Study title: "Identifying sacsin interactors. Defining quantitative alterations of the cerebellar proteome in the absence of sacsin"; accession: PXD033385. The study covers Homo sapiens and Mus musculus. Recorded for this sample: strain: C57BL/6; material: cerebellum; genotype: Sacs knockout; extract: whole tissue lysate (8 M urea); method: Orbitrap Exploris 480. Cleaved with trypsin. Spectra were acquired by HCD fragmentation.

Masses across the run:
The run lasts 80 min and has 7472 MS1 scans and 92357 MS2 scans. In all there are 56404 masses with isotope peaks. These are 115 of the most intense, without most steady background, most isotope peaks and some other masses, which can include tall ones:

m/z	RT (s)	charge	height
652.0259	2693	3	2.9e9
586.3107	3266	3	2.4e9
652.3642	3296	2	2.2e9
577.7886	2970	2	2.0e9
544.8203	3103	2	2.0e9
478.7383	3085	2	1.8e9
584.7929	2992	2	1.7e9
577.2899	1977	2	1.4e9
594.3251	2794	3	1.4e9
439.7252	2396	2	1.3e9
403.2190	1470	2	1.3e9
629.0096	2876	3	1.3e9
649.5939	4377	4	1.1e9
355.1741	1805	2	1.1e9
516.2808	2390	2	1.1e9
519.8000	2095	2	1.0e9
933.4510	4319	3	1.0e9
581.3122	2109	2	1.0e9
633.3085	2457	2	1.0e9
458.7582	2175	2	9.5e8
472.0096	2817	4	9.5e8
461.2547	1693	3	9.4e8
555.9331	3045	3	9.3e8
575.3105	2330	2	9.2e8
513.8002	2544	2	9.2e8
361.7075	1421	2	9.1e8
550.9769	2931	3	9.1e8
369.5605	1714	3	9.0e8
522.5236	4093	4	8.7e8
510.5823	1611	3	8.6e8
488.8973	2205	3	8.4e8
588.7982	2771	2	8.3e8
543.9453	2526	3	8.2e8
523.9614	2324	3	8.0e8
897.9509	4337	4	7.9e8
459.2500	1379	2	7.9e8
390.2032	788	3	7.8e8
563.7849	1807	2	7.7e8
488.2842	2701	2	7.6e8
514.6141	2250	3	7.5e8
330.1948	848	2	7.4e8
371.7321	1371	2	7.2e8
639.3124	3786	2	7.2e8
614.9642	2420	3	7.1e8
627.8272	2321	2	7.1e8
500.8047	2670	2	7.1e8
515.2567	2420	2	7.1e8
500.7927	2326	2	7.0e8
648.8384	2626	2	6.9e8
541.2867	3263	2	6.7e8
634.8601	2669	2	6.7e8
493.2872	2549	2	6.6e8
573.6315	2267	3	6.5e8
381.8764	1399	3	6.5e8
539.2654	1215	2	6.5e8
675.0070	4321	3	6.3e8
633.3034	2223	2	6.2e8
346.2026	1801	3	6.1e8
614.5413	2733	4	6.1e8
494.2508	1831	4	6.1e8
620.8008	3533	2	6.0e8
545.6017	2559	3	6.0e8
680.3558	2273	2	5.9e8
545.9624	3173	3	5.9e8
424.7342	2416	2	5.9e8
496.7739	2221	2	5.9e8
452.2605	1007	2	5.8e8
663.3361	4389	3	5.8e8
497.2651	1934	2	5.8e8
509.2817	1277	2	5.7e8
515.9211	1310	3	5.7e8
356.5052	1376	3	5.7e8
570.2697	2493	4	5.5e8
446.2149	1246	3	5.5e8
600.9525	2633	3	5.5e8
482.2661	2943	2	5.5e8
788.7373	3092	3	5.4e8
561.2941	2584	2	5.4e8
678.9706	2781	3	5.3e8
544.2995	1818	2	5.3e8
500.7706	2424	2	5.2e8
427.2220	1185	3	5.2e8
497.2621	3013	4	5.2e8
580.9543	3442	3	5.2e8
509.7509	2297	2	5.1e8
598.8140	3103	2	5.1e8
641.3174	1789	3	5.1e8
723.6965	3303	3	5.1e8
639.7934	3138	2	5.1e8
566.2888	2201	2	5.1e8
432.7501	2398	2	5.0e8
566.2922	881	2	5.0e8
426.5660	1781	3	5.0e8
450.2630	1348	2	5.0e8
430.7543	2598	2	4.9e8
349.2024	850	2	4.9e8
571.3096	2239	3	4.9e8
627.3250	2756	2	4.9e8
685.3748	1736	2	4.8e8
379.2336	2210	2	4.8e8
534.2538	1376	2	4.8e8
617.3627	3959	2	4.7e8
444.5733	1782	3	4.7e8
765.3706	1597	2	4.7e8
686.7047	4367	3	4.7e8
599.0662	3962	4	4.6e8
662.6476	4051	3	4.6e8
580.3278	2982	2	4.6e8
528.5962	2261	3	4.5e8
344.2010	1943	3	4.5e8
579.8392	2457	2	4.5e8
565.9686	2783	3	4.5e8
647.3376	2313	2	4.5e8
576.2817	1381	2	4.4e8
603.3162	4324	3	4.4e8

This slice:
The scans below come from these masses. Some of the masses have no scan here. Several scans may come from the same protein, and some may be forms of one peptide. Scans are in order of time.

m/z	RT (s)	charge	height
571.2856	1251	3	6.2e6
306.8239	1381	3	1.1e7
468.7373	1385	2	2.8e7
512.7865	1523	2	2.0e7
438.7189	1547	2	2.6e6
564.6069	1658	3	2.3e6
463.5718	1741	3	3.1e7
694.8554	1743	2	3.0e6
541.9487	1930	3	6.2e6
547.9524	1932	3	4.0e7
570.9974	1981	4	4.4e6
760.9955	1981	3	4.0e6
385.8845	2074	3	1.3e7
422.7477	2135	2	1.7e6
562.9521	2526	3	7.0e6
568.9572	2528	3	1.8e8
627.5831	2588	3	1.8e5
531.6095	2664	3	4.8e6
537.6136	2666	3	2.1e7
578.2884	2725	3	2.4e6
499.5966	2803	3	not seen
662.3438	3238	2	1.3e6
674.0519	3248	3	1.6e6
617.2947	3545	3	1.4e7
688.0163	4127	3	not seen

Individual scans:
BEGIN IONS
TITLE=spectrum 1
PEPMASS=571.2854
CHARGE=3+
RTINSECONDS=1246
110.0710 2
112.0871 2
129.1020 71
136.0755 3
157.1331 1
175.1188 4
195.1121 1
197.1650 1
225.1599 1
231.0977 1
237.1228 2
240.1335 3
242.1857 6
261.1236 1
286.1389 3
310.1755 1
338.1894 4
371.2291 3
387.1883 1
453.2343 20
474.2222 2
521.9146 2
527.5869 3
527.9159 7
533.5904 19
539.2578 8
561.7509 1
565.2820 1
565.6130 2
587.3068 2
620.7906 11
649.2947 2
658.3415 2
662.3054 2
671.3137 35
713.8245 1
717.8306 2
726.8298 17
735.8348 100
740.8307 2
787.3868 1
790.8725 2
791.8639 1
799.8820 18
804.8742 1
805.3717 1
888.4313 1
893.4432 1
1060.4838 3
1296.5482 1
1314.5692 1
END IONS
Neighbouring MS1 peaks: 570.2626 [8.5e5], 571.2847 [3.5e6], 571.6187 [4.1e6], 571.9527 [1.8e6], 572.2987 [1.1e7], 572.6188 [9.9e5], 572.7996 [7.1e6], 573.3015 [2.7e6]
Peak labels: 175.1188 y1; 338.1894 y5(2+); 453.2343 y7(2+); 539.2578 y9(2+); 620.7906 y10(2+); 671.3137 y11(2+); 735.8348 y12(2+); 799.8820 y13(2+); 533.5904 y13(3+); 242.1857 b2; 371.2291 b3; 474.2222 y3-NH3; 587.3068 y4-NH3; 658.3415 y5-NH3; 787.3868 y6-NH3; 888.4313 y7-NH3; 1060.4838 y9-NH3; 662.3054 y11-H2O(2+); 726.8298 y12-H2O(2+); 790.8725 y13-H2O(2+); 225.1599 b2-NH3; 565.2820 prec-H2O(3+); 565.6130 prec-NH3(3+); 231.0977 ET internal; 112.0871 Imm-R-NH3; 136.0755 Imm-Y
Possible identities:
- IKETYGDTEAIC[Carbamidomethyl]RR (0.99)
Protein: Plasma membrane calcium-transporting ATPase 2 (Atp2b2, Q9R0K7)

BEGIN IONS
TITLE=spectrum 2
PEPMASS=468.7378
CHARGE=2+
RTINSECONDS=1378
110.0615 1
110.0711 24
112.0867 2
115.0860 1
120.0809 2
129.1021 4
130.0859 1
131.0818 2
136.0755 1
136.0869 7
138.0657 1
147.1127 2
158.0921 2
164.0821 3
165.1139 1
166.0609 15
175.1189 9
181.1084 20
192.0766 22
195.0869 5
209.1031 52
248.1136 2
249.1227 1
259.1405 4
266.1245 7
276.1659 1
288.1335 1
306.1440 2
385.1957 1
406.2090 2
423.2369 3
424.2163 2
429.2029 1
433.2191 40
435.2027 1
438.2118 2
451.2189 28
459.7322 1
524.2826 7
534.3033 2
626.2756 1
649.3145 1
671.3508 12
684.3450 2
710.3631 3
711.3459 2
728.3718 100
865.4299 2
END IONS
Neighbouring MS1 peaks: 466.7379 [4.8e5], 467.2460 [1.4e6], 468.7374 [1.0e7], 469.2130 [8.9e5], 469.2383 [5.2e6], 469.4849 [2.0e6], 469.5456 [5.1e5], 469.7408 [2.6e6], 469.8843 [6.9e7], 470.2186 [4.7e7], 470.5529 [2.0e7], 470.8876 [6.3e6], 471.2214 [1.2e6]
Peak labels: 175.1189 y1; 276.1659 y2; 423.2369 y3; 524.2826 y4; 671.3508 y5; 728.3718 y6; 865.4299 y7; 433.2191 y7(2+); 209.1031 b2; 266.1245 b3; 158.0921 y1-NH3; 259.1405 y2-NH3; 406.2090 y3-NH3; 710.3631 y6-H2O; 711.3459 y6-NH3; 424.2163 y7-H2O(2+); 248.1136 b3-H2O; 181.1084 a2; 459.7322 prec-H2O(2+); 195.0869 HG internal; 249.1227 FT internal; 288.1335 GFT-H2O internal; 306.1440 GFT internal; 110.0711 Imm-H; 112.0867 Imm-R-NH3; 120.0809 Imm-F
Possible identities:
- AHGFTFTR (0.99)
Protein: Pyruvate dehydrogenase E1 component subunit alpha, somatic form, mitochondrial (Pdha1, P35486)

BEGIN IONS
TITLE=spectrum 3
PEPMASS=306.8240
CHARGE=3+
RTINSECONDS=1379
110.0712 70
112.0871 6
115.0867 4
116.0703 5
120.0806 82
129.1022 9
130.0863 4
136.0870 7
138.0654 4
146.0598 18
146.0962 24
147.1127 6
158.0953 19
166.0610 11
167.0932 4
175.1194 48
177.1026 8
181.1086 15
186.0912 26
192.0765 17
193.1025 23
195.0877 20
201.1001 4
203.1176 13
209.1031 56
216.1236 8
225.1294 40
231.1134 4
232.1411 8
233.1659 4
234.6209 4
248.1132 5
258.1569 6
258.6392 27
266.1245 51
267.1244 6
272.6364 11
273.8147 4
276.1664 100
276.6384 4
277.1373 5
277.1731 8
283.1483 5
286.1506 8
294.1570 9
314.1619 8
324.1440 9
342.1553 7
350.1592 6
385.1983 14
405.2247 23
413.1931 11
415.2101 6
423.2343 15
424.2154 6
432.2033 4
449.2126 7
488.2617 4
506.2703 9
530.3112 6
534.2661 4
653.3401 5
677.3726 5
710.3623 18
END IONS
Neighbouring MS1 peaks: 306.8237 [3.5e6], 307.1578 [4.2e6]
Peak labels: nothing assigned
Possible identities: not identified

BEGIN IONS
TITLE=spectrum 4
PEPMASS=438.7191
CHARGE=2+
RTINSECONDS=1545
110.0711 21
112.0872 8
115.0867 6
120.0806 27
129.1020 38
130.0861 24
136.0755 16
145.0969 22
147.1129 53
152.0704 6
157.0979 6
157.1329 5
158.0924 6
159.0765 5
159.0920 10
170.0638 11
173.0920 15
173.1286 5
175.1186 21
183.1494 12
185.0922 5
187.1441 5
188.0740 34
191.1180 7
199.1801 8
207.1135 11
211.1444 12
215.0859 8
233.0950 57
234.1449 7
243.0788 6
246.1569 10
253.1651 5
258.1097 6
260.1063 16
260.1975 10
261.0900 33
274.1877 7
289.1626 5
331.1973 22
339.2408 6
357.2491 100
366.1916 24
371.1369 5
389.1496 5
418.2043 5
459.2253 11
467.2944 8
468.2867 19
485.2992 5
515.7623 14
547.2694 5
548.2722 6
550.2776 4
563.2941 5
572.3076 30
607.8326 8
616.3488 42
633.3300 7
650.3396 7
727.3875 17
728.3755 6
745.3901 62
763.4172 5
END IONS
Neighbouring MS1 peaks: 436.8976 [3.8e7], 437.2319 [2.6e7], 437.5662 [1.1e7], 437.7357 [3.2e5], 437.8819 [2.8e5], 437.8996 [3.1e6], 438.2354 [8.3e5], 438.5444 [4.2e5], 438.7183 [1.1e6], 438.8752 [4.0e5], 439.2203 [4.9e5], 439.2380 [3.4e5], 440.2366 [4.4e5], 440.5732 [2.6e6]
Peak labels: 147.1129 y1; 260.1975 y2; 357.2491 y3; 616.3488 y5; 745.3901 y6; 261.0900 b2; 129.1020 y1-H2O; 130.0861 y1-NH3; 339.2408 y3-H2O; 467.2944 y4-H2O; 243.0788 b2-H2O; 233.0950 a2; 183.1494 PL-CO internal; 211.1444 PL internal; 260.1063 MQ internal; 371.1369 EMQ-H2O internal; 389.1496 EMQ internal
Possible identities:
- MEMQPLK (0.99)
Protein: Plasma membrane calcium-transporting ATPase 2 (Atp2b2, Q9R0K7) (or a close relative)

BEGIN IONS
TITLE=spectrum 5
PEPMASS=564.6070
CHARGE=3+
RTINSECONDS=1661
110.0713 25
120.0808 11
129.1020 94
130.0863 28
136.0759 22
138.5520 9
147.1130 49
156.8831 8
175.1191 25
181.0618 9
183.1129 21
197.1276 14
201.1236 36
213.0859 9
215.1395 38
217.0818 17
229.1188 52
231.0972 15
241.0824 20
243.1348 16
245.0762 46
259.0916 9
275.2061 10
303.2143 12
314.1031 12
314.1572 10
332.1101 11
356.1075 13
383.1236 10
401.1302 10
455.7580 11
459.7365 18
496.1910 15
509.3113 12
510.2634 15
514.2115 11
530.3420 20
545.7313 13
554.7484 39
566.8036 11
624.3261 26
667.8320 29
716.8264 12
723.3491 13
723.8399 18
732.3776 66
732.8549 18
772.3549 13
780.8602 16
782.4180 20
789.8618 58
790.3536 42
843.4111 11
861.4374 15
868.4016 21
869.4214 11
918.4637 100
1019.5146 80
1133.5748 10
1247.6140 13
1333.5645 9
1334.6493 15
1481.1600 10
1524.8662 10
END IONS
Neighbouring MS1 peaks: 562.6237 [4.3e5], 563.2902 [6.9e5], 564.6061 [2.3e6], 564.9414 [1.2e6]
Peak labels: 147.1130 y1; 303.2143 y2; 530.3420 y4; 861.4374 y7; 918.4637 y8; 459.7365 y8(2+); 1019.5146 y9; 510.2634 y9(2+); 566.8036 y10(2+); 1247.6140 y11; 1334.6493 y12; 667.8320 y12(2+); 789.8618 y14(2+); 229.1188 b2; 129.1020 y1-H2O; 130.0863 y1-NH3; 723.3491 y13-H2O(2+); 723.8399 y13-NH3(2+); 780.8602 y14-H2O(2+); 201.1236 a2; 197.1276 LT-H2O internal; 215.1395 LT internal; 217.0818 ES internal; 245.0762 DE internal; 332.1101 DES internal
Possible identities:
- IDESS[Formyl]LTGESDQVRK (0.80)
- IDES[Formyl]SLTGESDQVRK (0.05)
The peaks do not settle the modification site.
Protein: Plasma membrane calcium-transporting ATPase 2 (Atp2b2, Q9R0K7)

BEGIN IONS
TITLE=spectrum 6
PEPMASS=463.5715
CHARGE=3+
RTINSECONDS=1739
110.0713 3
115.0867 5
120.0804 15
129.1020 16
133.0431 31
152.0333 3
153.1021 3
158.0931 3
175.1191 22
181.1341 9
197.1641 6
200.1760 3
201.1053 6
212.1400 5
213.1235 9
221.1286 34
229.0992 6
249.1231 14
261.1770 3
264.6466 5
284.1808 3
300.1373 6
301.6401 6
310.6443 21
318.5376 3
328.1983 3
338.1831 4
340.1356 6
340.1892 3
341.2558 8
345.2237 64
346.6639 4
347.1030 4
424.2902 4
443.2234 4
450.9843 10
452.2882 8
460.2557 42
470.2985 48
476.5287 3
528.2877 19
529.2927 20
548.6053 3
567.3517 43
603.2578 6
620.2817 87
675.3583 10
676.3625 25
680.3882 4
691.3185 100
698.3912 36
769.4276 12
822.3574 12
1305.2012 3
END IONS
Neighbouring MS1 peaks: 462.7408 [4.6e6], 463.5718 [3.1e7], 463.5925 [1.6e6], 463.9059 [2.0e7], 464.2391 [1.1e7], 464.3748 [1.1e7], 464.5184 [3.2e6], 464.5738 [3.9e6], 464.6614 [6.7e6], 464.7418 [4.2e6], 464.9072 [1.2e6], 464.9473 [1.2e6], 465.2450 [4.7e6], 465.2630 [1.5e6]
Peak labels: 175.1191 y1; 345.2237 y3; 460.2557 y4; 620.2817 y5; 310.6443 y5(2+); 691.3185 y6; 822.3574 y7; 341.2558 b3; 470.2985 b4; 567.3517 b5; 284.1808 b5(2+); 698.3912 b6; 769.4276 b7; 158.0931 y1-NH3; 328.1983 y3-NH3; 443.2234 y4-NH3; 603.2578 y5-NH3; 301.6401 y5-H2O(2+); 452.2882 b4-H2O; 680.3882 b6-H2O; 200.1760 a2; 201.1053 PM-CO internal; 229.0992 PM internal; 300.1373 PMA internal; 340.1892 IEP internal; 347.1030 AC[Carbamidomethyl]D internal; 133.0431 Imm-C(cam)
Possible identities:
- KVIEPMAC[Carbamidomethyl]DGLR (0.99)
Protein: Plasma membrane calcium-transporting ATPase 2 (Atp2b2, Q9R0K7)

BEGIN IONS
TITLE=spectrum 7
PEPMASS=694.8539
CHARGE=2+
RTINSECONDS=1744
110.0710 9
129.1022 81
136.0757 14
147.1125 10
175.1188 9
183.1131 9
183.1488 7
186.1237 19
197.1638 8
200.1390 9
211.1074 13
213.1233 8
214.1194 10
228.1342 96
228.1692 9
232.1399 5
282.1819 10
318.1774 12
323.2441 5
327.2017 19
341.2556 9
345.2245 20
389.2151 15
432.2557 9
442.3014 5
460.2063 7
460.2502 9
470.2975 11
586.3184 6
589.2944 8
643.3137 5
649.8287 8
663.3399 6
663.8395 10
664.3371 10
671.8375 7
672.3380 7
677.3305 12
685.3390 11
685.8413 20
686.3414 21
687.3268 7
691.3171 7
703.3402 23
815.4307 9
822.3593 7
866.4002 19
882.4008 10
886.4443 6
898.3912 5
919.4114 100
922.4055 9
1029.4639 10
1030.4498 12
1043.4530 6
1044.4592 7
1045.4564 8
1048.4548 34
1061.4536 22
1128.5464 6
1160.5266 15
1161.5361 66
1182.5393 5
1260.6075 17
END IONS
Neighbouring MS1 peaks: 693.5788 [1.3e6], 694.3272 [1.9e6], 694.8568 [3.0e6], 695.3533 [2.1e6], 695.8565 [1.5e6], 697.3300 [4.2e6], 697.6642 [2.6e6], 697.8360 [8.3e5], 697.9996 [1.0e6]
Same neutral mass as scan 6, at another charge and at about the same time. Shared peaks include that scan's b3, b4, y1, y3, y4, y6 and y7.
Peak labels: 175.1188 y1; 345.2245 y3; 460.2502 y4; 691.3171 y6; 822.3593 y7; 919.4114 y8; 460.2063 y8(2+); 1048.4548 y9; 1161.5361 y10; 1260.6075 y11; 228.1692 b2; 341.2556 b3; 470.2975 b4; 1030.4498 y9-H2O; 323.2441 b3-H2O; 442.3014 a4; 686.3414 prec-NH3(2+)
Possible identities:
- KVIEPMAC[Carbamidomethyl]DGLR (0.99)
Protein: Plasma membrane calcium-transporting ATPase 2 (Atp2b2, Q9R0K7)

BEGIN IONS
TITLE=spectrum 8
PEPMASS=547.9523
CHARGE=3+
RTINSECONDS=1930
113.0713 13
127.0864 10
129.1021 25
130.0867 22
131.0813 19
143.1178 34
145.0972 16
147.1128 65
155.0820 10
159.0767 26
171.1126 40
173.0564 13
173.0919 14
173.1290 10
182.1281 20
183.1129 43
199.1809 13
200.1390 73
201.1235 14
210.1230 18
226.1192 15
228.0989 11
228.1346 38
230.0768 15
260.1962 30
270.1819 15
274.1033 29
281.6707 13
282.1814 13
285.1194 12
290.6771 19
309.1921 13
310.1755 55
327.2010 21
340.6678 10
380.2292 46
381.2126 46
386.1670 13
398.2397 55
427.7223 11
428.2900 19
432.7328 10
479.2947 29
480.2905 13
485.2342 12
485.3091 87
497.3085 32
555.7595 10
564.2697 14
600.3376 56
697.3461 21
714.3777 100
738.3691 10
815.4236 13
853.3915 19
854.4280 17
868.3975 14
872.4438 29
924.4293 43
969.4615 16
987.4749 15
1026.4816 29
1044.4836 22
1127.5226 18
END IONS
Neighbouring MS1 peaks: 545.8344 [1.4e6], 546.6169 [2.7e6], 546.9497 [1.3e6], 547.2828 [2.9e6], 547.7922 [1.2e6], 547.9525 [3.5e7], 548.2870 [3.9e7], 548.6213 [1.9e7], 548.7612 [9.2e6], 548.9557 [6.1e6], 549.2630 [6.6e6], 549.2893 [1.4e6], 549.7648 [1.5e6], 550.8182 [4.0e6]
Peak labels: 147.1128 y1; 260.1962 y2; 428.2900 y4; 485.3091 y5; 600.3376 y6; 714.3777 y7; 815.4236 y8; 872.4438 y9; 987.4749 y10; 1044.4836 y11; 228.1346 b2; 327.2010 b3; 398.2397 b4; 497.3085 b5; 129.1021 y1-H2O; 130.0867 y1-NH3; 697.3461 y7-NH3; 854.4280 y9-H2O; 427.7223 y9-H2O(2+); 969.4615 y10-H2O; 485.2342 y10-H2O(2+); 1026.4816 y11-H2O; 1127.5226 y12-H2O; 564.2697 y12-H2O(2+); 210.1230 b2-H2O; 309.1921 b3-H2O; 310.1755 b3-NH3; 380.2292 b4-H2O; 381.2126 b4-NH3; 479.2947 b5-H2O; 200.1390 a2; 127.0864 GP-CO internal; 131.0813 TG-CO internal; 143.1178 VA-CO internal; 155.0820 GP internal; 159.0767 TG internal; 171.1126 VA internal; 173.0564 GD internal; 173.1290 VT-CO internal; 183.1129 VT-H2O internal; 201.1235 VT internal; 226.1192 GPA internal; 230.0768 ND internal; 270.1819 VVA internal; 274.1033 TGD internal; 282.1814 PAL internal
Possible identities:
- QVVAVTGDGTNDGPALK (0.99)
Protein: Plasma membrane calcium-transporting ATPase 2 (Atp2b2, Q9R0K7) (or a close relative)

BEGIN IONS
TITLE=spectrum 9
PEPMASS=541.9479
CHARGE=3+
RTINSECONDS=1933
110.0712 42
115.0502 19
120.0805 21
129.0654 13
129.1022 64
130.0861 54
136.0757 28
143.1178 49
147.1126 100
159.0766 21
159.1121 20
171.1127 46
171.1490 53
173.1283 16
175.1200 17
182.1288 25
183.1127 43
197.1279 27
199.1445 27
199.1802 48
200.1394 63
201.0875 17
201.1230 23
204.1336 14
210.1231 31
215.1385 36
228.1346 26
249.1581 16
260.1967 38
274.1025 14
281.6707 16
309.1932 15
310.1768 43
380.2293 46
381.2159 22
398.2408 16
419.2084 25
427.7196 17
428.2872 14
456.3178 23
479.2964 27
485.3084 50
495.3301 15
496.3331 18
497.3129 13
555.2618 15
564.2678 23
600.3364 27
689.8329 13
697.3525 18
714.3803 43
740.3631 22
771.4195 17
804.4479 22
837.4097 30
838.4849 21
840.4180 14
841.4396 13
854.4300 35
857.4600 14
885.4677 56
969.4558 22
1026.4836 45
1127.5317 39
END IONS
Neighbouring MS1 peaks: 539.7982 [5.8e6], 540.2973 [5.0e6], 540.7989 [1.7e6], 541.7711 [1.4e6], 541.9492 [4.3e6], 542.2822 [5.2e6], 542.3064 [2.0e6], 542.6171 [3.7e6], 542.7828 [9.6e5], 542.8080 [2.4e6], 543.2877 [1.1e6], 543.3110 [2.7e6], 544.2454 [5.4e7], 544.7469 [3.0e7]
Against scan 8, the neutral mass is about 18.01 Da lighter. Shared peaks include that scan's b4, b5, y1, y2, y4, y5, y6 and y7. Moved by the same mass: scan 8's y9 to 854.4300, y10 to 969.4558, y11 to 1026.4836.
Peak labels: 147.1126 y1; 260.1967 y2; 428.2872 y4; 485.3084 y5; 600.3364 y6; 714.3803 y7; 854.4300 y9; 427.7196 y9(2+); 969.4558 y10; 1026.4836 y11; 1127.5317 y12; 564.2678 y12(2+); 228.1346 b2; 398.2408 b4; 497.3129 b5; 129.1022 y1-H2O; 130.0861 y1-NH3; 697.3525 y7-NH3; 837.4097 y9-NH3; 419.2084 y9-NH3(2+); 555.2618 y12-H2O(2+); 210.1231 b2-H2O; 309.1932 b3-H2O; 310.1768 b3-NH3; 380.2293 b4-H2O; 381.2159 b4-NH3; 479.2964 b5-H2O; 200.1394 a2; 143.1178 VA-CO internal; 159.0766 TG internal; 171.1127 VA internal; 171.1490 VV-CO internal; 173.1283 VT-CO internal; 183.1127 VT-H2O internal; 199.1445 VV internal; 201.1230 VT internal; 274.1025 TGD internal
Possible identities:
- QVVAVTGDGT[Dehydrated]NDGPALK (0.80)
- QVVAVTGD[Dehydrated]GTNDGPALK (0.05)
The peaks do not settle the modification site.
Protein: Plasma membrane calcium-transporting ATPase 2 (Atp2b2, Q9R0K7) (or a close relative)

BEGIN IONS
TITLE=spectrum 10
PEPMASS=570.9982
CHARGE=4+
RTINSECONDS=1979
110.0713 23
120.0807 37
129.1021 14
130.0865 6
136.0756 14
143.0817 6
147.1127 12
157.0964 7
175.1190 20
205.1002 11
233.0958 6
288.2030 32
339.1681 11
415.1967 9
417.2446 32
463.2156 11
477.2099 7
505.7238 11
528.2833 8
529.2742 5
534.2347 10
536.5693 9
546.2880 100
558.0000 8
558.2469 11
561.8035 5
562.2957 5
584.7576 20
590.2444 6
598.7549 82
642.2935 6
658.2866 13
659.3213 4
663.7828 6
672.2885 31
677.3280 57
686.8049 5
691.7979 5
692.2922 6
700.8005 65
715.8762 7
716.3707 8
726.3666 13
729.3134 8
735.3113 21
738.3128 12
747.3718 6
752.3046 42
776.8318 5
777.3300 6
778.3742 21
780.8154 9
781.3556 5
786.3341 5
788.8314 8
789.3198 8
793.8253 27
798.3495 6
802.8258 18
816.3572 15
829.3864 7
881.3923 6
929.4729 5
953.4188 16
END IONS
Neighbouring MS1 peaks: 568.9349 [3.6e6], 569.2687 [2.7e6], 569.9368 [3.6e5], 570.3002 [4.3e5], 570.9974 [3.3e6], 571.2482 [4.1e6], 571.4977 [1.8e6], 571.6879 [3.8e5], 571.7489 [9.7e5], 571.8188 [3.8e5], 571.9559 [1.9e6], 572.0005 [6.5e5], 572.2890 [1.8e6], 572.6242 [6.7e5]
Peak labels: 175.1190 y1; 288.2030 y2; 417.2446 y3; 546.2880 y4; 677.3280 y5; 339.1681 y5(2+); 778.3742 y6; 881.3923 y7; 776.8318 y14(2+); 590.2444 y16(3+); 642.2935 b5; 816.3572 b7; 953.4188 b8; 477.2099 b8(2+); 505.7238 b9(2+); 534.2347 b10(2+); 598.7549 b11(2+); 672.2885 b12(2+); 700.8005 b13(2+); 752.3046 b14(2+); 802.8258 b15(2+); 659.3213 y5-H2O; 798.3495 b7-H2O; 663.7828 b12-NH3(2+); 691.7979 b13-H2O(2+); 692.2922 b13-NH3(2+); 793.8253 b15-H2O(2+); 205.1002 TM-CO internal; 233.0958 TM internal; 110.0713 Imm-H; 120.0807 Imm-F; 777.3300 y14(2+) 13C
Possible identities:
- NQRNESSHGGEFGCTMEELR (0.99)
Protein: Plasma membrane calcium-transporting ATPase 2 (Atp2b2, Q9R0K7)

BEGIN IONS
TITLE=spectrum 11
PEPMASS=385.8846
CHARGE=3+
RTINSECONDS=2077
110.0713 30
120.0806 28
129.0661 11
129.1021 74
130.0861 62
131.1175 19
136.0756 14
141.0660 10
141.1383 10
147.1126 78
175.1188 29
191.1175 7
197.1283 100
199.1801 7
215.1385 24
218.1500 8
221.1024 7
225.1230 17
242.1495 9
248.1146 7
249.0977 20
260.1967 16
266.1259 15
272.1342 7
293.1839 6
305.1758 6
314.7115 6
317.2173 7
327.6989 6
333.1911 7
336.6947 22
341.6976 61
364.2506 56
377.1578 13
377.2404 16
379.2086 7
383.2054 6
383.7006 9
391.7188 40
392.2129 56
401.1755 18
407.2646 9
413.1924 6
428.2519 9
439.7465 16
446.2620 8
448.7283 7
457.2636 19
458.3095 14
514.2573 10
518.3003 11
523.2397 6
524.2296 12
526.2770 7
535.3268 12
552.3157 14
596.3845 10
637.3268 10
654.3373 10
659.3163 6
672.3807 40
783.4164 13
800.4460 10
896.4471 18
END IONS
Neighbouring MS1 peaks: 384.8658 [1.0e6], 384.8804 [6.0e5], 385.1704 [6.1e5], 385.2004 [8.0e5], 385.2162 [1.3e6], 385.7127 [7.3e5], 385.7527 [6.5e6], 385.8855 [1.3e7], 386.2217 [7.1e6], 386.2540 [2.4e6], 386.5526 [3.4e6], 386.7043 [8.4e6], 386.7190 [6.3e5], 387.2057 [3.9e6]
Peak labels: 147.1126 y1; 260.1967 y2; 317.2173 y3; 446.2620 y4; 272.1342 b2; 401.1755 b3; 514.2573 b4; 896.4471 b8; 448.7283 b8(2+); 129.1021 y1-H2O; 130.0861 y1-NH3; 428.2519 y4-H2O
Possible identities:
- RDELT[Dehydrated]LEGIK (0.85)
Protein: Eukaryotic initiation factor 4A-III (Eif4a3, Q91VC3)

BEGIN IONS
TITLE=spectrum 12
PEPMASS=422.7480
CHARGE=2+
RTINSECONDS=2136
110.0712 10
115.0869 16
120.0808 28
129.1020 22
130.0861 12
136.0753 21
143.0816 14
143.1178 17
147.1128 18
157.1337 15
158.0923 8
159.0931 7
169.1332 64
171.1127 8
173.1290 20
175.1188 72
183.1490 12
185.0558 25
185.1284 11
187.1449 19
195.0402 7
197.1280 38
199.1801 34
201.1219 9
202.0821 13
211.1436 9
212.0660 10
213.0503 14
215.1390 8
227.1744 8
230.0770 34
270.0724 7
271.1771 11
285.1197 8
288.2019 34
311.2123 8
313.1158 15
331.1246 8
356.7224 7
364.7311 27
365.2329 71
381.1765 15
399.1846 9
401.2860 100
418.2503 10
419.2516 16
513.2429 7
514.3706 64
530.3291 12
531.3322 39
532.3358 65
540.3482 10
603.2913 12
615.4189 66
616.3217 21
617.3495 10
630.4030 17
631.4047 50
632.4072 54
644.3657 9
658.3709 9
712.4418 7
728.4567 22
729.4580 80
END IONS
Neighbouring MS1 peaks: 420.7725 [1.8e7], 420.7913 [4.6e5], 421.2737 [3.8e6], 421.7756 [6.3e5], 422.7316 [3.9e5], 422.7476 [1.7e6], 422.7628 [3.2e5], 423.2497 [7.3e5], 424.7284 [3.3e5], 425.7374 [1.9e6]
Peak labels: 175.1188 y1; 288.2019 y2; 401.2860 y3; 514.3706 y4; 615.4189 y5; 729.4580 y6; 365.2329 y6(2+); 230.0770 b2; 331.1246 b3; 158.0923 y1-NH3; 271.1771 y2-NH3; 356.7224 y6-NH3(2+); 212.0660 b2-H2O; 213.0503 b2-NH3; 313.1158 b3-H2O; 202.0821 a2; 187.1449 TL-CO internal; 197.1280 TL-H2O internal; 199.1801 LL-CO internal; 215.1390 TL internal; 227.1744 LL internal
Possible identities:
- DNTLLLR (0.99)
Protein: NGFI-A-binding protein 2 (Nab2, Q61127)

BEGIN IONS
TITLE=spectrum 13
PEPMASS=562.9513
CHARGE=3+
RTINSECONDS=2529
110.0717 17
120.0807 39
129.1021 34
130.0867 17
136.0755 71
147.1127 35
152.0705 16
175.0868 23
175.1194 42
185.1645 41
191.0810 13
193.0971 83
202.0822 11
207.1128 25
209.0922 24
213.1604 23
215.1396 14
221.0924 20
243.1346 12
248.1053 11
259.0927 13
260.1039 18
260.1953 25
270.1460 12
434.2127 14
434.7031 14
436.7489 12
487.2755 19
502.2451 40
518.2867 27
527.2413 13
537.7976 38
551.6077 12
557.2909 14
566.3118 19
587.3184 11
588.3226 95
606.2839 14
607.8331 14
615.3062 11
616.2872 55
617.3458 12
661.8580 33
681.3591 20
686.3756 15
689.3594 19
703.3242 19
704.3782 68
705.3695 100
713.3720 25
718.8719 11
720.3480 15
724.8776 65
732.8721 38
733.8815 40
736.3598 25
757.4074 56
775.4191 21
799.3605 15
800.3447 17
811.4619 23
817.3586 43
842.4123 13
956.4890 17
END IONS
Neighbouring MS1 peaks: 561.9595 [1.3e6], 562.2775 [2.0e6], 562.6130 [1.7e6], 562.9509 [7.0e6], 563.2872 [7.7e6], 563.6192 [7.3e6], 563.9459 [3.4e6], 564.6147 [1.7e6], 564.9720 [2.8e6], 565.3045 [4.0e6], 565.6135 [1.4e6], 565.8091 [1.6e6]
Peak labels: nothing assigned
Possible identities: no peptide assigned

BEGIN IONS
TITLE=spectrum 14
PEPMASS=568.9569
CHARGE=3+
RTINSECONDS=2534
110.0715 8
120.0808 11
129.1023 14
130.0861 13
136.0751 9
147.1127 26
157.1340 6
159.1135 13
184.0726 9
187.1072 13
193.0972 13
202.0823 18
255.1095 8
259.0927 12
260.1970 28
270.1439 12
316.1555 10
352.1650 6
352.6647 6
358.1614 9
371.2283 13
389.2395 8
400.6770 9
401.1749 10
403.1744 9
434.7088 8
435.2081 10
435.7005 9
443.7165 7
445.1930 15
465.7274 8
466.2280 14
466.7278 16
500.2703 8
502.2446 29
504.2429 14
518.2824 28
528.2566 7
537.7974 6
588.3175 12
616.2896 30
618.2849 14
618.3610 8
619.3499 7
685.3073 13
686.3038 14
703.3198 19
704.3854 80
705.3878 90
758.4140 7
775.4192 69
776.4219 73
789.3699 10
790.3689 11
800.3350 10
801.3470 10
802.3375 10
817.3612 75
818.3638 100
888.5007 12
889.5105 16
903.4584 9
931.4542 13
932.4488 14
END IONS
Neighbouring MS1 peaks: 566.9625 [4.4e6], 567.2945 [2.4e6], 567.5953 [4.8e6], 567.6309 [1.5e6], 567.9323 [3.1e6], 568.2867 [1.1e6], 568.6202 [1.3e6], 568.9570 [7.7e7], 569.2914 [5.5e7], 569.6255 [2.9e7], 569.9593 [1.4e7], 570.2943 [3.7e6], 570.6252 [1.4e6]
Peak labels: 147.1127 y1; 260.1970 y2; 389.2395 y3; 518.2824 y4; 704.3854 y6; 775.4192 y7; 888.5007 y8; 403.1744 b3; 502.2446 b4; 616.2896 b5; 703.3198 b6; 352.1650 b6(2+); 817.3612 b7; 465.7274 b8(2+); 129.1023 y1-H2O; 130.0861 y1-NH3; 371.2283 y3-H2O; 500.2703 y4-H2O; 255.1095 b2-NH3; 685.3073 b6-H2O; 800.3350 b7-NH3; 789.3699 a7; 159.1135 SV-CO internal; 184.0726 NS-H2O internal; 187.1072 SV internal; 202.0823 NS internal; 259.0927 EE internal; 358.1614 VEE internal; 445.1930 SVEE internal
Possible identities:
- DRMVNSNLASVEELK (0.99)
Protein: Pyruvate dehydrogenase E1 component subunit alpha, somatic form, mitochondrial (Pdha1, P35486)

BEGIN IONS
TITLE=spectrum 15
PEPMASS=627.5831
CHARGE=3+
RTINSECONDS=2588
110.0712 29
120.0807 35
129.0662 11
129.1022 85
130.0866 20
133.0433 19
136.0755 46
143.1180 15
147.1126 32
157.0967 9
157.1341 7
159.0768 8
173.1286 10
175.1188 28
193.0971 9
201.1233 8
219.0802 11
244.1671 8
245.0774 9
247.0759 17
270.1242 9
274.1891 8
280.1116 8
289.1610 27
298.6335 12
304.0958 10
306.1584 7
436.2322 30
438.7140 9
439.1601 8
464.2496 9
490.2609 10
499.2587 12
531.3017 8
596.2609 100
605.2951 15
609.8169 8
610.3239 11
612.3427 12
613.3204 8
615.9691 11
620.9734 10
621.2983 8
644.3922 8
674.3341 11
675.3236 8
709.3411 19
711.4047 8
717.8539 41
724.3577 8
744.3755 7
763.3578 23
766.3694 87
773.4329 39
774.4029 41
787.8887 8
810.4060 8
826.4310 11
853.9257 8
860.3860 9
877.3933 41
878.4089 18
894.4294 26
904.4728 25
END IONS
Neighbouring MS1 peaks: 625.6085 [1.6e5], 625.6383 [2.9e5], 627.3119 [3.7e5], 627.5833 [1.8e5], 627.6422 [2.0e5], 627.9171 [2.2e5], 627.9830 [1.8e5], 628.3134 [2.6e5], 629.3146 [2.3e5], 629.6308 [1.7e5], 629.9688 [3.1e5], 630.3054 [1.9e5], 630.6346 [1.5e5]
Peak labels: 175.1188 y1; 289.1610 y3; 436.2322 y4; 596.2609 y5; 298.6335 y5(2+); 709.3411 y6; 766.3694 y7; 894.4294 y8; 247.0759 b2; 304.0958 b3; 877.3933 y8-NH3; 219.0802 a2; 159.0768 GT internal; 120.0807 Imm-F; 133.0433 Imm-C(cam); 136.0755 Imm-Y
Possible identities:
- MDGYSC[Carbamidomethyl]DGTQGIC[Carbamidomethyl]FGGR (0.99)
Protein: Disintegrin and metalloproteinase domain-containing protein 22 (Adam22, Q9R1V6)
Apparently also in the isolation window: VRQFIEMVNGTDSEVR (3+, m/z 627.31): 274.1891 y2; 490.2609 y4; 531.3017 b4; 644.3922 b5; 763.3578 y7; 773.4329 b6; 904.4728 b7

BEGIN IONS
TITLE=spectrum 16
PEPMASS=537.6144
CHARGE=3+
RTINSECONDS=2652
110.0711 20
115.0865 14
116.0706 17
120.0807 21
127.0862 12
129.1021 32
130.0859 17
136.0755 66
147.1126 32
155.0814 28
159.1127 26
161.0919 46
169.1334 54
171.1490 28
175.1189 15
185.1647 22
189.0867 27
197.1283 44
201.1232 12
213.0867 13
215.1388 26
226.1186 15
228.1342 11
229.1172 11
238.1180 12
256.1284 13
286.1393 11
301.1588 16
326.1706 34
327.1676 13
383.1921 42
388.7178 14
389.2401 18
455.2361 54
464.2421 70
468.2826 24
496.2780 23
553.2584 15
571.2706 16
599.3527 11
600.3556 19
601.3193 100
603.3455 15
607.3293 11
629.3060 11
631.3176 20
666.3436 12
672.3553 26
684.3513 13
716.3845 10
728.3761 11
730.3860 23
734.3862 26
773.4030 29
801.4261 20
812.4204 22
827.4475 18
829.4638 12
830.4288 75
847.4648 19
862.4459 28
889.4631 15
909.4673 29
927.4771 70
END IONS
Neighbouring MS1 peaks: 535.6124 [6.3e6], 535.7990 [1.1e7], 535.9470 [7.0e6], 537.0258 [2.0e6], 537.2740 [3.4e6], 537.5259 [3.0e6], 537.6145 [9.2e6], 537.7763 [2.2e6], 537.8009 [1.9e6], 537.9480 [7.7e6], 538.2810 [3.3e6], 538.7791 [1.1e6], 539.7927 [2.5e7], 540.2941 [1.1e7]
Peak labels: 147.1126 y1; 389.2401 y3; 601.3193 y5; 672.3553 y6; 773.4030 y7; 830.4288 y8; 927.4771 y9; 464.2421 y9(2+); 189.0867 b2; 286.1393 b3; 571.2706 b6; 684.3513 b7; 129.1021 y1-H2O; 130.0859 y1-NH3; 812.4204 y8-H2O; 909.4673 y9-H2O; 455.2361 y9-H2O(2+); 553.2584 b6-H2O; 666.3436 b7-H2O; 161.0919 a2; 127.0862 PG-CO internal; 155.0814 PG internal; 169.1334 PV-CO internal; 197.1283 PV internal; 201.1232 VE-CO internal; 213.0867 PD internal; 229.1172 VE internal; 238.1180 PGT-H2O internal; 256.1284 PGT internal; 326.1706 PVE internal; 327.1676 PGTA internal; 383.1921 PVEG internal; 496.2780 PVEGL internal
Possible identities:
- TSPVEGLPGTAPDLEK (0.99)
Protein: Plasma membrane calcium-transporting ATPase 2 (Atp2b2, Q9R0K7)

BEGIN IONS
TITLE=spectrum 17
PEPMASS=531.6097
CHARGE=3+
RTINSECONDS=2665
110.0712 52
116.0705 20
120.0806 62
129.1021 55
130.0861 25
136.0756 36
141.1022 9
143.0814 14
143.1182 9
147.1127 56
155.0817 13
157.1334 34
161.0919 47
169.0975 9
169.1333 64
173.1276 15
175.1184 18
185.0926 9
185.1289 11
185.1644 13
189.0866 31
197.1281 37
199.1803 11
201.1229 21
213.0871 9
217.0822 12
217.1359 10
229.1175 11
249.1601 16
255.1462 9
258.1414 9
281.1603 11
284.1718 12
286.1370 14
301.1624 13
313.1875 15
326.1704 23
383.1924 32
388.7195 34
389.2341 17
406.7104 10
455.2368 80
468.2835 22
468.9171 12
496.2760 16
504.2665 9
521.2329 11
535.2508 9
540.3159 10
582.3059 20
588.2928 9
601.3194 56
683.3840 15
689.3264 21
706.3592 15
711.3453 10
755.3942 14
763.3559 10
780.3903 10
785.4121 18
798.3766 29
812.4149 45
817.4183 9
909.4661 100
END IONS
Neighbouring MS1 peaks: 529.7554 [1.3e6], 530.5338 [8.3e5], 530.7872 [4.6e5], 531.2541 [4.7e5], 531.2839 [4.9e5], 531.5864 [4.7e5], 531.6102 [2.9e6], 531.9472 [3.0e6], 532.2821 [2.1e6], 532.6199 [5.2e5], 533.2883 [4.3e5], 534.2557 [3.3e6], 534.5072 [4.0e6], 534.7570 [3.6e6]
Against scan 16, the neutral mass is about 18.01 Da lighter. Recurring here: scan 16's b2, b3, y1 and y5. Shifted by that mass, divided by the ion's charge: that scan's y7 to 755.3942, y8 to 812.4149, y9 to 909.4661, y9(2+) to 455.2368.
Peak labels: 147.1127 y1; 504.2665 y4; 601.3194 y5; 301.1624 y5(2+); 755.3942 y7; 812.4149 y8; 406.7104 y8(2+); 909.4661 y9; 455.2368 y9(2+); 468.9171 y14(3+); 189.0866 b2; 286.1370 b3; 129.1021 y1-H2O; 130.0861 y1-NH3; 161.0919 a2; 258.1414 a3; 326.1704 PVE internal; 383.1924 PVEG internal; 496.2760 PVEGL internal; 521.2329 PGT[Dehydrated]APD internal
Possible identities:
- TSPVEGLPGT[Dehydrated]APDLEK (0.85)
Protein: Plasma membrane calcium-transporting ATPase 2 (Atp2b2, Q9R0K7)

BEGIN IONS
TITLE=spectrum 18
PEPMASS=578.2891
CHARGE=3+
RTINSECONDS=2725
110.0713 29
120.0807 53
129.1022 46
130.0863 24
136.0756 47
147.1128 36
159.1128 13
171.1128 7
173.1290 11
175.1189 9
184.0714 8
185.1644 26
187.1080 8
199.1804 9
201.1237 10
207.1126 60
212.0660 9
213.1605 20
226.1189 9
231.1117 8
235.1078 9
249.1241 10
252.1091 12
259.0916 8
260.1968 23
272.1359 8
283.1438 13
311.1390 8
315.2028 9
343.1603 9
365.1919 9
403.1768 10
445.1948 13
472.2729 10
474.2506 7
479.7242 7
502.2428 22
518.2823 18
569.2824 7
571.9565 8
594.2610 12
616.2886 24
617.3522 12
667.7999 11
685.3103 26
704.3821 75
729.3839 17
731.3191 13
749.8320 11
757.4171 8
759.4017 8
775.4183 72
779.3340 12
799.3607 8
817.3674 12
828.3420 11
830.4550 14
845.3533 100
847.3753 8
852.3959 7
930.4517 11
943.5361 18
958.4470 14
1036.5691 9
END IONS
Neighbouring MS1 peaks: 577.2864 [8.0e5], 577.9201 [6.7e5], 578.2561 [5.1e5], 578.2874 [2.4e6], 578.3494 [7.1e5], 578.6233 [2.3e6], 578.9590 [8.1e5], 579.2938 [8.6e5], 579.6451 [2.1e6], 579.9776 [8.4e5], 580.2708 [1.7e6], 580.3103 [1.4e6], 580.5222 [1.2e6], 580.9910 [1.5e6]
Relative to scan 14, the neutral mass is about 28.00 Da heavier. Shared peaks include that scan's b3, b4, b5, y1, y2, y4, y6 and y7. Shifted by that mass, divided by the ion's charge: that scan's b6 to 731.3191, b7 to 845.3533, b8(2+) to 479.7242.
Peak labels: 147.1128 y1; 260.1968 y2; 518.2823 y4; 617.3522 y5; 704.3821 y6; 775.4183 y7; 272.1359 b2; 403.1768 b3; 502.2428 b4; 616.2886 b5; 731.3191 b6; 845.3533 b7; 958.4470 b8; 479.7242 b8(2+); 129.1022 y1-H2O; 130.0863 y1-NH3; 757.4171 y7-H2O; 828.3420 b7-NH3; 474.2506 a4; 817.3674 a7; 930.4517 a8; 159.1128 SV-CO internal; 187.1080 SV internal; 259.0916 EE internal; 343.1603 S[Formyl]NL internal; 445.1948 SVEE internal
Possible identities:
- DRMVNS[Formyl]NLASVEELK (0.90)
Protein: Pyruvate dehydrogenase E1 component subunit alpha, somatic form, mitochondrial (Pdha1, P35486)

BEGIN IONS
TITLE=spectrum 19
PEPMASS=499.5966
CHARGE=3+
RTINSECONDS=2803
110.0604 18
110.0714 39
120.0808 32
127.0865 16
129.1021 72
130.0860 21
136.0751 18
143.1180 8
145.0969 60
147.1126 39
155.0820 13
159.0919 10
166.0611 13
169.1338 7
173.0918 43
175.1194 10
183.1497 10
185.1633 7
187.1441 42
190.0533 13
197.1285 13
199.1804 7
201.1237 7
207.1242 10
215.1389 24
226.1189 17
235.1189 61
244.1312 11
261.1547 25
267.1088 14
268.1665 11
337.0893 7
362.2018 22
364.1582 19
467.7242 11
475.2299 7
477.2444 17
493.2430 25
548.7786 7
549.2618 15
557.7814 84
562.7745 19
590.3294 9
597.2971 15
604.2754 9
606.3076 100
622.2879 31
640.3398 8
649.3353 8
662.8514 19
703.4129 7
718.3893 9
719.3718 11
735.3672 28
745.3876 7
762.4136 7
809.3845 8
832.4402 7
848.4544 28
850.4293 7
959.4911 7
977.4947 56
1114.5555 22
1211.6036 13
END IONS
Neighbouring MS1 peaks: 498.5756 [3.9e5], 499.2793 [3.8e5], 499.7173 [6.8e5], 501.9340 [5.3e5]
Peak labels: 147.1126 y1; 261.1547 y2; 362.2018 y3; 493.2430 y4; 622.2879 y5; 735.3672 y6; 848.4544 y7; 977.4947 y8; 1114.5555 y9; 557.7814 y9(2+); 1211.6036 y10; 606.3076 y10(2+); 662.8514 y11(2+); 173.0918 b2; 649.3353 b6; 762.4136 b7; 129.1021 y1-H2O; 130.0860 y1-NH3; 244.1312 y2-NH3; 475.2299 y4-H2O; 604.2754 y5-H2O; 959.4911 y8-H2O; 548.7786 y9-H2O(2+); 549.2618 y9-NH3(2+); 597.2971 y10-H2O(2+); 155.0820 b2-H2O; 268.1665 b3-H2O; 145.0969 a2; 187.1441 TL-CO internal; 197.1285 TL-H2O internal; 207.1242 PH-CO internal; 215.1389 TL internal; 235.1189 PH internal; 267.1088 HE internal; 364.1582 PHE internal; 477.2444 LPHE internal; 590.3294 PHEIL internal; 719.3718 PHEILE internal; 110.0714 Imm-H
Possible identities:
- ATLPHEILEMTNK (0.99)
Protein: Eukaryotic initiation factor 4A-III (Eif4a3, Q91VC3)

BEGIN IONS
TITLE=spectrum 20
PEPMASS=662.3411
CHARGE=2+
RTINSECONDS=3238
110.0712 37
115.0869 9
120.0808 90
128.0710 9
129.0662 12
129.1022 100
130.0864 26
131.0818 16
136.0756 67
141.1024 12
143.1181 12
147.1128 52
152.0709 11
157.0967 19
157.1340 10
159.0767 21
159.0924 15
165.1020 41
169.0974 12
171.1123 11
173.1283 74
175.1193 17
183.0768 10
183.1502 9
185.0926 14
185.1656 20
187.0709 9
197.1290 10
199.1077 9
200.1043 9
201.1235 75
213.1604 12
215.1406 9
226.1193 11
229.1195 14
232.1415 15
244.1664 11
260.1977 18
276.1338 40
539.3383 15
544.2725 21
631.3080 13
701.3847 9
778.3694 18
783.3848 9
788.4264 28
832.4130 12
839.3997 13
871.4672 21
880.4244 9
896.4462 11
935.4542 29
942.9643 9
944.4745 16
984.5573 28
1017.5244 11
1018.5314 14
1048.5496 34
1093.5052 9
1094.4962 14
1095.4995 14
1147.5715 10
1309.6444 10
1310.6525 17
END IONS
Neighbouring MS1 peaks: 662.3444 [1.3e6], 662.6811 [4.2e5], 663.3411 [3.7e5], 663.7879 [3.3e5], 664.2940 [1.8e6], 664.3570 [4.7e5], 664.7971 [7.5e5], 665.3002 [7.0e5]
Peak labels: 175.1193 y1; 232.1415 y2; 701.3847 y6; 788.4264 y7; 935.4542 y8; 1048.5496 y9; 276.1338 b2; 871.4672 y8-CH4SO; 120.0808 Imm-F
Possible identities:
- FQIM[Oxidation]SDQIIGR (0.99)
Protein: Heat shock factor-binding protein 1 (Hsbp1, Q9CQZ1)

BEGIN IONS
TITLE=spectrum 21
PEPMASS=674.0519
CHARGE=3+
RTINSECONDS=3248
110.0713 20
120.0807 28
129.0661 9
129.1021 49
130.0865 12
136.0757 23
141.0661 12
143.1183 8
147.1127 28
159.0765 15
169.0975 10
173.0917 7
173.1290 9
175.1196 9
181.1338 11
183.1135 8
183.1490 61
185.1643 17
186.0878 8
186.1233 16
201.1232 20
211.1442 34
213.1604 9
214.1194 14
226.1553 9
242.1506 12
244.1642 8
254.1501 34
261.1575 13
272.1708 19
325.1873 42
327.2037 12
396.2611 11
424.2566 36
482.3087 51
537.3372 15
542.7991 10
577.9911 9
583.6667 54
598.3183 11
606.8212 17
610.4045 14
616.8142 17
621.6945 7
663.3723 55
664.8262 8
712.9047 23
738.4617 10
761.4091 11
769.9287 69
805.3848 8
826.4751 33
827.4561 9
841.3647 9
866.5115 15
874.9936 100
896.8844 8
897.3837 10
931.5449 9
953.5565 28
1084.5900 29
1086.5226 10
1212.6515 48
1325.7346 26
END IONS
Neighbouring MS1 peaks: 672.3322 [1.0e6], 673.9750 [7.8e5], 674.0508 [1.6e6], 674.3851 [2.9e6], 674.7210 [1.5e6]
Peak labels: 175.1196 y1; 272.1708 y2; 482.3087 y4; 610.4045 y5; 738.4617 y6; 866.5115 y7; 953.5565 y8; 1084.5900 y9; 542.7991 y9(2+); 1212.6515 y10; 606.8212 y10(2+); 1325.7346 y11; 663.3723 y11(2+); 712.9047 y12(2+); 826.4751 y14(2+); 583.6667 y15(3+); 931.5449 y16(2+); 159.0765 b2; 769.9287 b14(2+); 874.9936 b16(2+); 598.3183 y10-NH3(2+); 141.0661 b2-H2O; 254.1501 b3-H2O; 761.4091 b14-NH3(2+); 244.1642 a3; 183.1490 LP-CO internal; 185.1643 VI-CO internal; 186.1233 NV-CO internal; 211.1442 LP internal; 213.1604 VI internal; 214.1194 NV internal; 226.1553 KP internal; 242.1506 IQ internal; 325.1873 PLN internal; 327.2037 LNV internal; 424.2566 PLNV internal; 537.3372 PLNVI internal
Possible identities:
- GTLPLNVIQMSQQKPLPR (0.99)
Protein: Protein shisa-6 (Shisa6, Q3UH99)

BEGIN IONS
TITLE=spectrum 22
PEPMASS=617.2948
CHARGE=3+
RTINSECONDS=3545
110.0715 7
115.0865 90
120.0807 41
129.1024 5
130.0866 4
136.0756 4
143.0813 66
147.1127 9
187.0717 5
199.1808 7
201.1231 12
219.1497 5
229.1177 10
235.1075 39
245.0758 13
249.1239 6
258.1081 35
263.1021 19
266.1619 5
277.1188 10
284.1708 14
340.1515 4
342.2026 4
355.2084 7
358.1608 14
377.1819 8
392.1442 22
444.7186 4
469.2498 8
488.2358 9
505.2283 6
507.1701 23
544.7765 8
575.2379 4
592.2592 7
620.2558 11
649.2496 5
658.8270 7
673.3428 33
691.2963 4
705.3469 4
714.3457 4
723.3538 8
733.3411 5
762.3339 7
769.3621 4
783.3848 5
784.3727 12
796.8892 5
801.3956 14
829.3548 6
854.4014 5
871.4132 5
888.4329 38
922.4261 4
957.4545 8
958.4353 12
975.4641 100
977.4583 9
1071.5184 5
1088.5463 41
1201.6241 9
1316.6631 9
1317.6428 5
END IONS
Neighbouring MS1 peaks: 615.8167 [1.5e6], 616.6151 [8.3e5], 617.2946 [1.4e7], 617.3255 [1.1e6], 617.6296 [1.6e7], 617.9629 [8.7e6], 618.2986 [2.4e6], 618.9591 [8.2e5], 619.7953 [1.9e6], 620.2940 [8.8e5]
Peak labels: 147.1127 y1; 284.1708 y2; 355.2084 y3; 469.2498 y4; 673.3428 y6; 801.3956 y7; 888.4329 y8; 444.7186 y8(2+); 975.4641 y9; 488.2358 y9(2+); 1088.5463 y10; 544.7765 y10(2+); 1201.6241 y11; 1316.6631 y12; 658.8270 y12(2+); 723.3538 y13(2+); 796.8892 y14(2+); 854.4014 y15(2+); 143.0813 b2; 258.1081 b3; 649.2496 b6; 762.3339 b7; 129.1024 y1-H2O; 130.0866 y1-NH3; 266.1619 y2-H2O; 784.3727 y7-NH3; 871.4132 y8-NH3; 957.4545 y9-H2O; 958.4353 y9-NH3; 1071.5184 y10-NH3; 714.3457 y13-H2O(2+); 115.0865 a2; 187.0717 AD internal; 201.1231 LS internal; 229.1177 DL internal; 235.1075 DF-CO internal; 245.0758 ED internal; 249.1239 FE-CO internal; 263.1021 DF internal; 277.1188 FE internal; 340.1515 EDL-H2O internal; 342.2026 DLL internal; 358.1608 EDL internal; 392.1442 DFE internal; 505.2283 FEDL internal; 507.1701 DFED internal; 110.0715 Imm-H; 120.0807 Imm-F
Possible identities:
- AADFEDLLSSQGFNAHK (0.99)
Protein: Auxilin (Dnajc6, Q80TZ3)

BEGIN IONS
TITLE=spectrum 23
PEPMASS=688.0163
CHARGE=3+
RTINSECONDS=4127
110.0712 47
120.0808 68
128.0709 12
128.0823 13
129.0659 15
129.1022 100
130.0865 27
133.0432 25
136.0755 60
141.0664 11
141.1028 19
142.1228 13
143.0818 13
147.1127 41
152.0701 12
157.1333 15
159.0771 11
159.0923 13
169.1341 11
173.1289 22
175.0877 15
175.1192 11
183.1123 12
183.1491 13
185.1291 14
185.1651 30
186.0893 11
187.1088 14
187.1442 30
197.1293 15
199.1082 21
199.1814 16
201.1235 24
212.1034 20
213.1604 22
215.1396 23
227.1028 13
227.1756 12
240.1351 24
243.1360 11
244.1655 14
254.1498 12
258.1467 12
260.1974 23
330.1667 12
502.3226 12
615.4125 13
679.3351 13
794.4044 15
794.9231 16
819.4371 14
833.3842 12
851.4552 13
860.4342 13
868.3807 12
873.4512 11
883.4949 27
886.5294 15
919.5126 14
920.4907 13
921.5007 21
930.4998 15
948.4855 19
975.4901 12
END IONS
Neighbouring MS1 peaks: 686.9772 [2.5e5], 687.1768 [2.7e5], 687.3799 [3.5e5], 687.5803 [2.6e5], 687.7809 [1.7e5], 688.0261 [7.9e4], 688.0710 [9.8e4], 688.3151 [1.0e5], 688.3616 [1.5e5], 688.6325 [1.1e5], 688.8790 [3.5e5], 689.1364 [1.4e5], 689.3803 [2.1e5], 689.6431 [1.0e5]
Peak labels: nothing assigned
Possible identities: unidentified

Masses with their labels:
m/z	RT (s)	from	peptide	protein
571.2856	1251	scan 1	IKETYGDTEAIC[Carbamidomethyl]RR	Atp2b2
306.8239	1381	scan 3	unknown	-
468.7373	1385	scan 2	AHGFTFTR	Pdha1
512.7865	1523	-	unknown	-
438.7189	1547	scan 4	MEMQPLK	Atp2b2 (or a close relative)
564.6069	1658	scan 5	IDESS[Formyl]LTGESDQVRK (site uncertain)	Atp2b2
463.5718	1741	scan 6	KVIEPMAC[Carbamidomethyl]DGLR	Atp2b2
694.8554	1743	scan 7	KVIEPMAC[Carbamidomethyl]DGLR	Atp2b2
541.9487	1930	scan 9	QVVAVTGDGT[Dehydrated]NDGPALK (site uncertain)	Atp2b2 (or a close relative)
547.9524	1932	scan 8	QVVAVTGDGTNDGPALK	Atp2b2 (or a close relative)
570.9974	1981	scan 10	NQRNESSHGGEFGCTMEELR	Atp2b2
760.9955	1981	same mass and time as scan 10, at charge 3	NQRNESSHGGEFGCTMEELR	Atp2b2
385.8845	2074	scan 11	RDELT[Dehydrated]LEGIK	Eif4a3
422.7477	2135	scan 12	DNTLLLR	Nab2
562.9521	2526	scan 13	unknown	-
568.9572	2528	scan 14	DRMVNSNLASVEELK	Pdha1
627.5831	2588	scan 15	MDGYSC[Carbamidomethyl]DGTQGIC[Carbamidomethyl]FGGR	Adam22
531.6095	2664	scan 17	TSPVEGLPGT[Dehydrated]APDLEK	Atp2b2
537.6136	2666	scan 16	TSPVEGLPGTAPDLEK	Atp2b2
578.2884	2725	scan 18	DRMVNS[Formyl]NLASVEELK	Pdha1
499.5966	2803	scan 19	ATLPHEILEMTNK	Eif4a3
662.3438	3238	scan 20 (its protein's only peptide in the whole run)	FQIM[Oxidation]SDQIIGR	Hsbp1 (rests on one peptide)
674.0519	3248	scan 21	GTLPLNVIQMSQQKPLPR	Shisa6
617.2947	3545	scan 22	AADFEDLLSSQGFNAHK	Dnajc6
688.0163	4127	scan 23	unknown	-

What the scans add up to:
- Scans 1, 4, 5, 6, 7, 8, 9, 10, 16 and 17: 7 peptides of Plasma membrane calcium-transporting ATPase 2 (Atp2b2, Q9R0K7). These scans cover residues 13-32, 46-59, 62-77, 236-250, 312-318, 614-625 and 768-784 of its 1198 residues. 2 of the peptides could also come from a close relative.
- Scans 2, 14 and 18: 2 peptides of Pyruvate dehydrogenase E1 component subunit alpha, somatic form, mitochondrial (Pdha1, P35486). These scans cover residues 120-127 and 322-336 of its 390 residues.
- Scans 11 and 19: 2 peptides of Eukaryotic initiation factor 4A-III (Eif4a3, Q91VC3). These scans cover residues 219-231 and 243-252 of its 411 residues.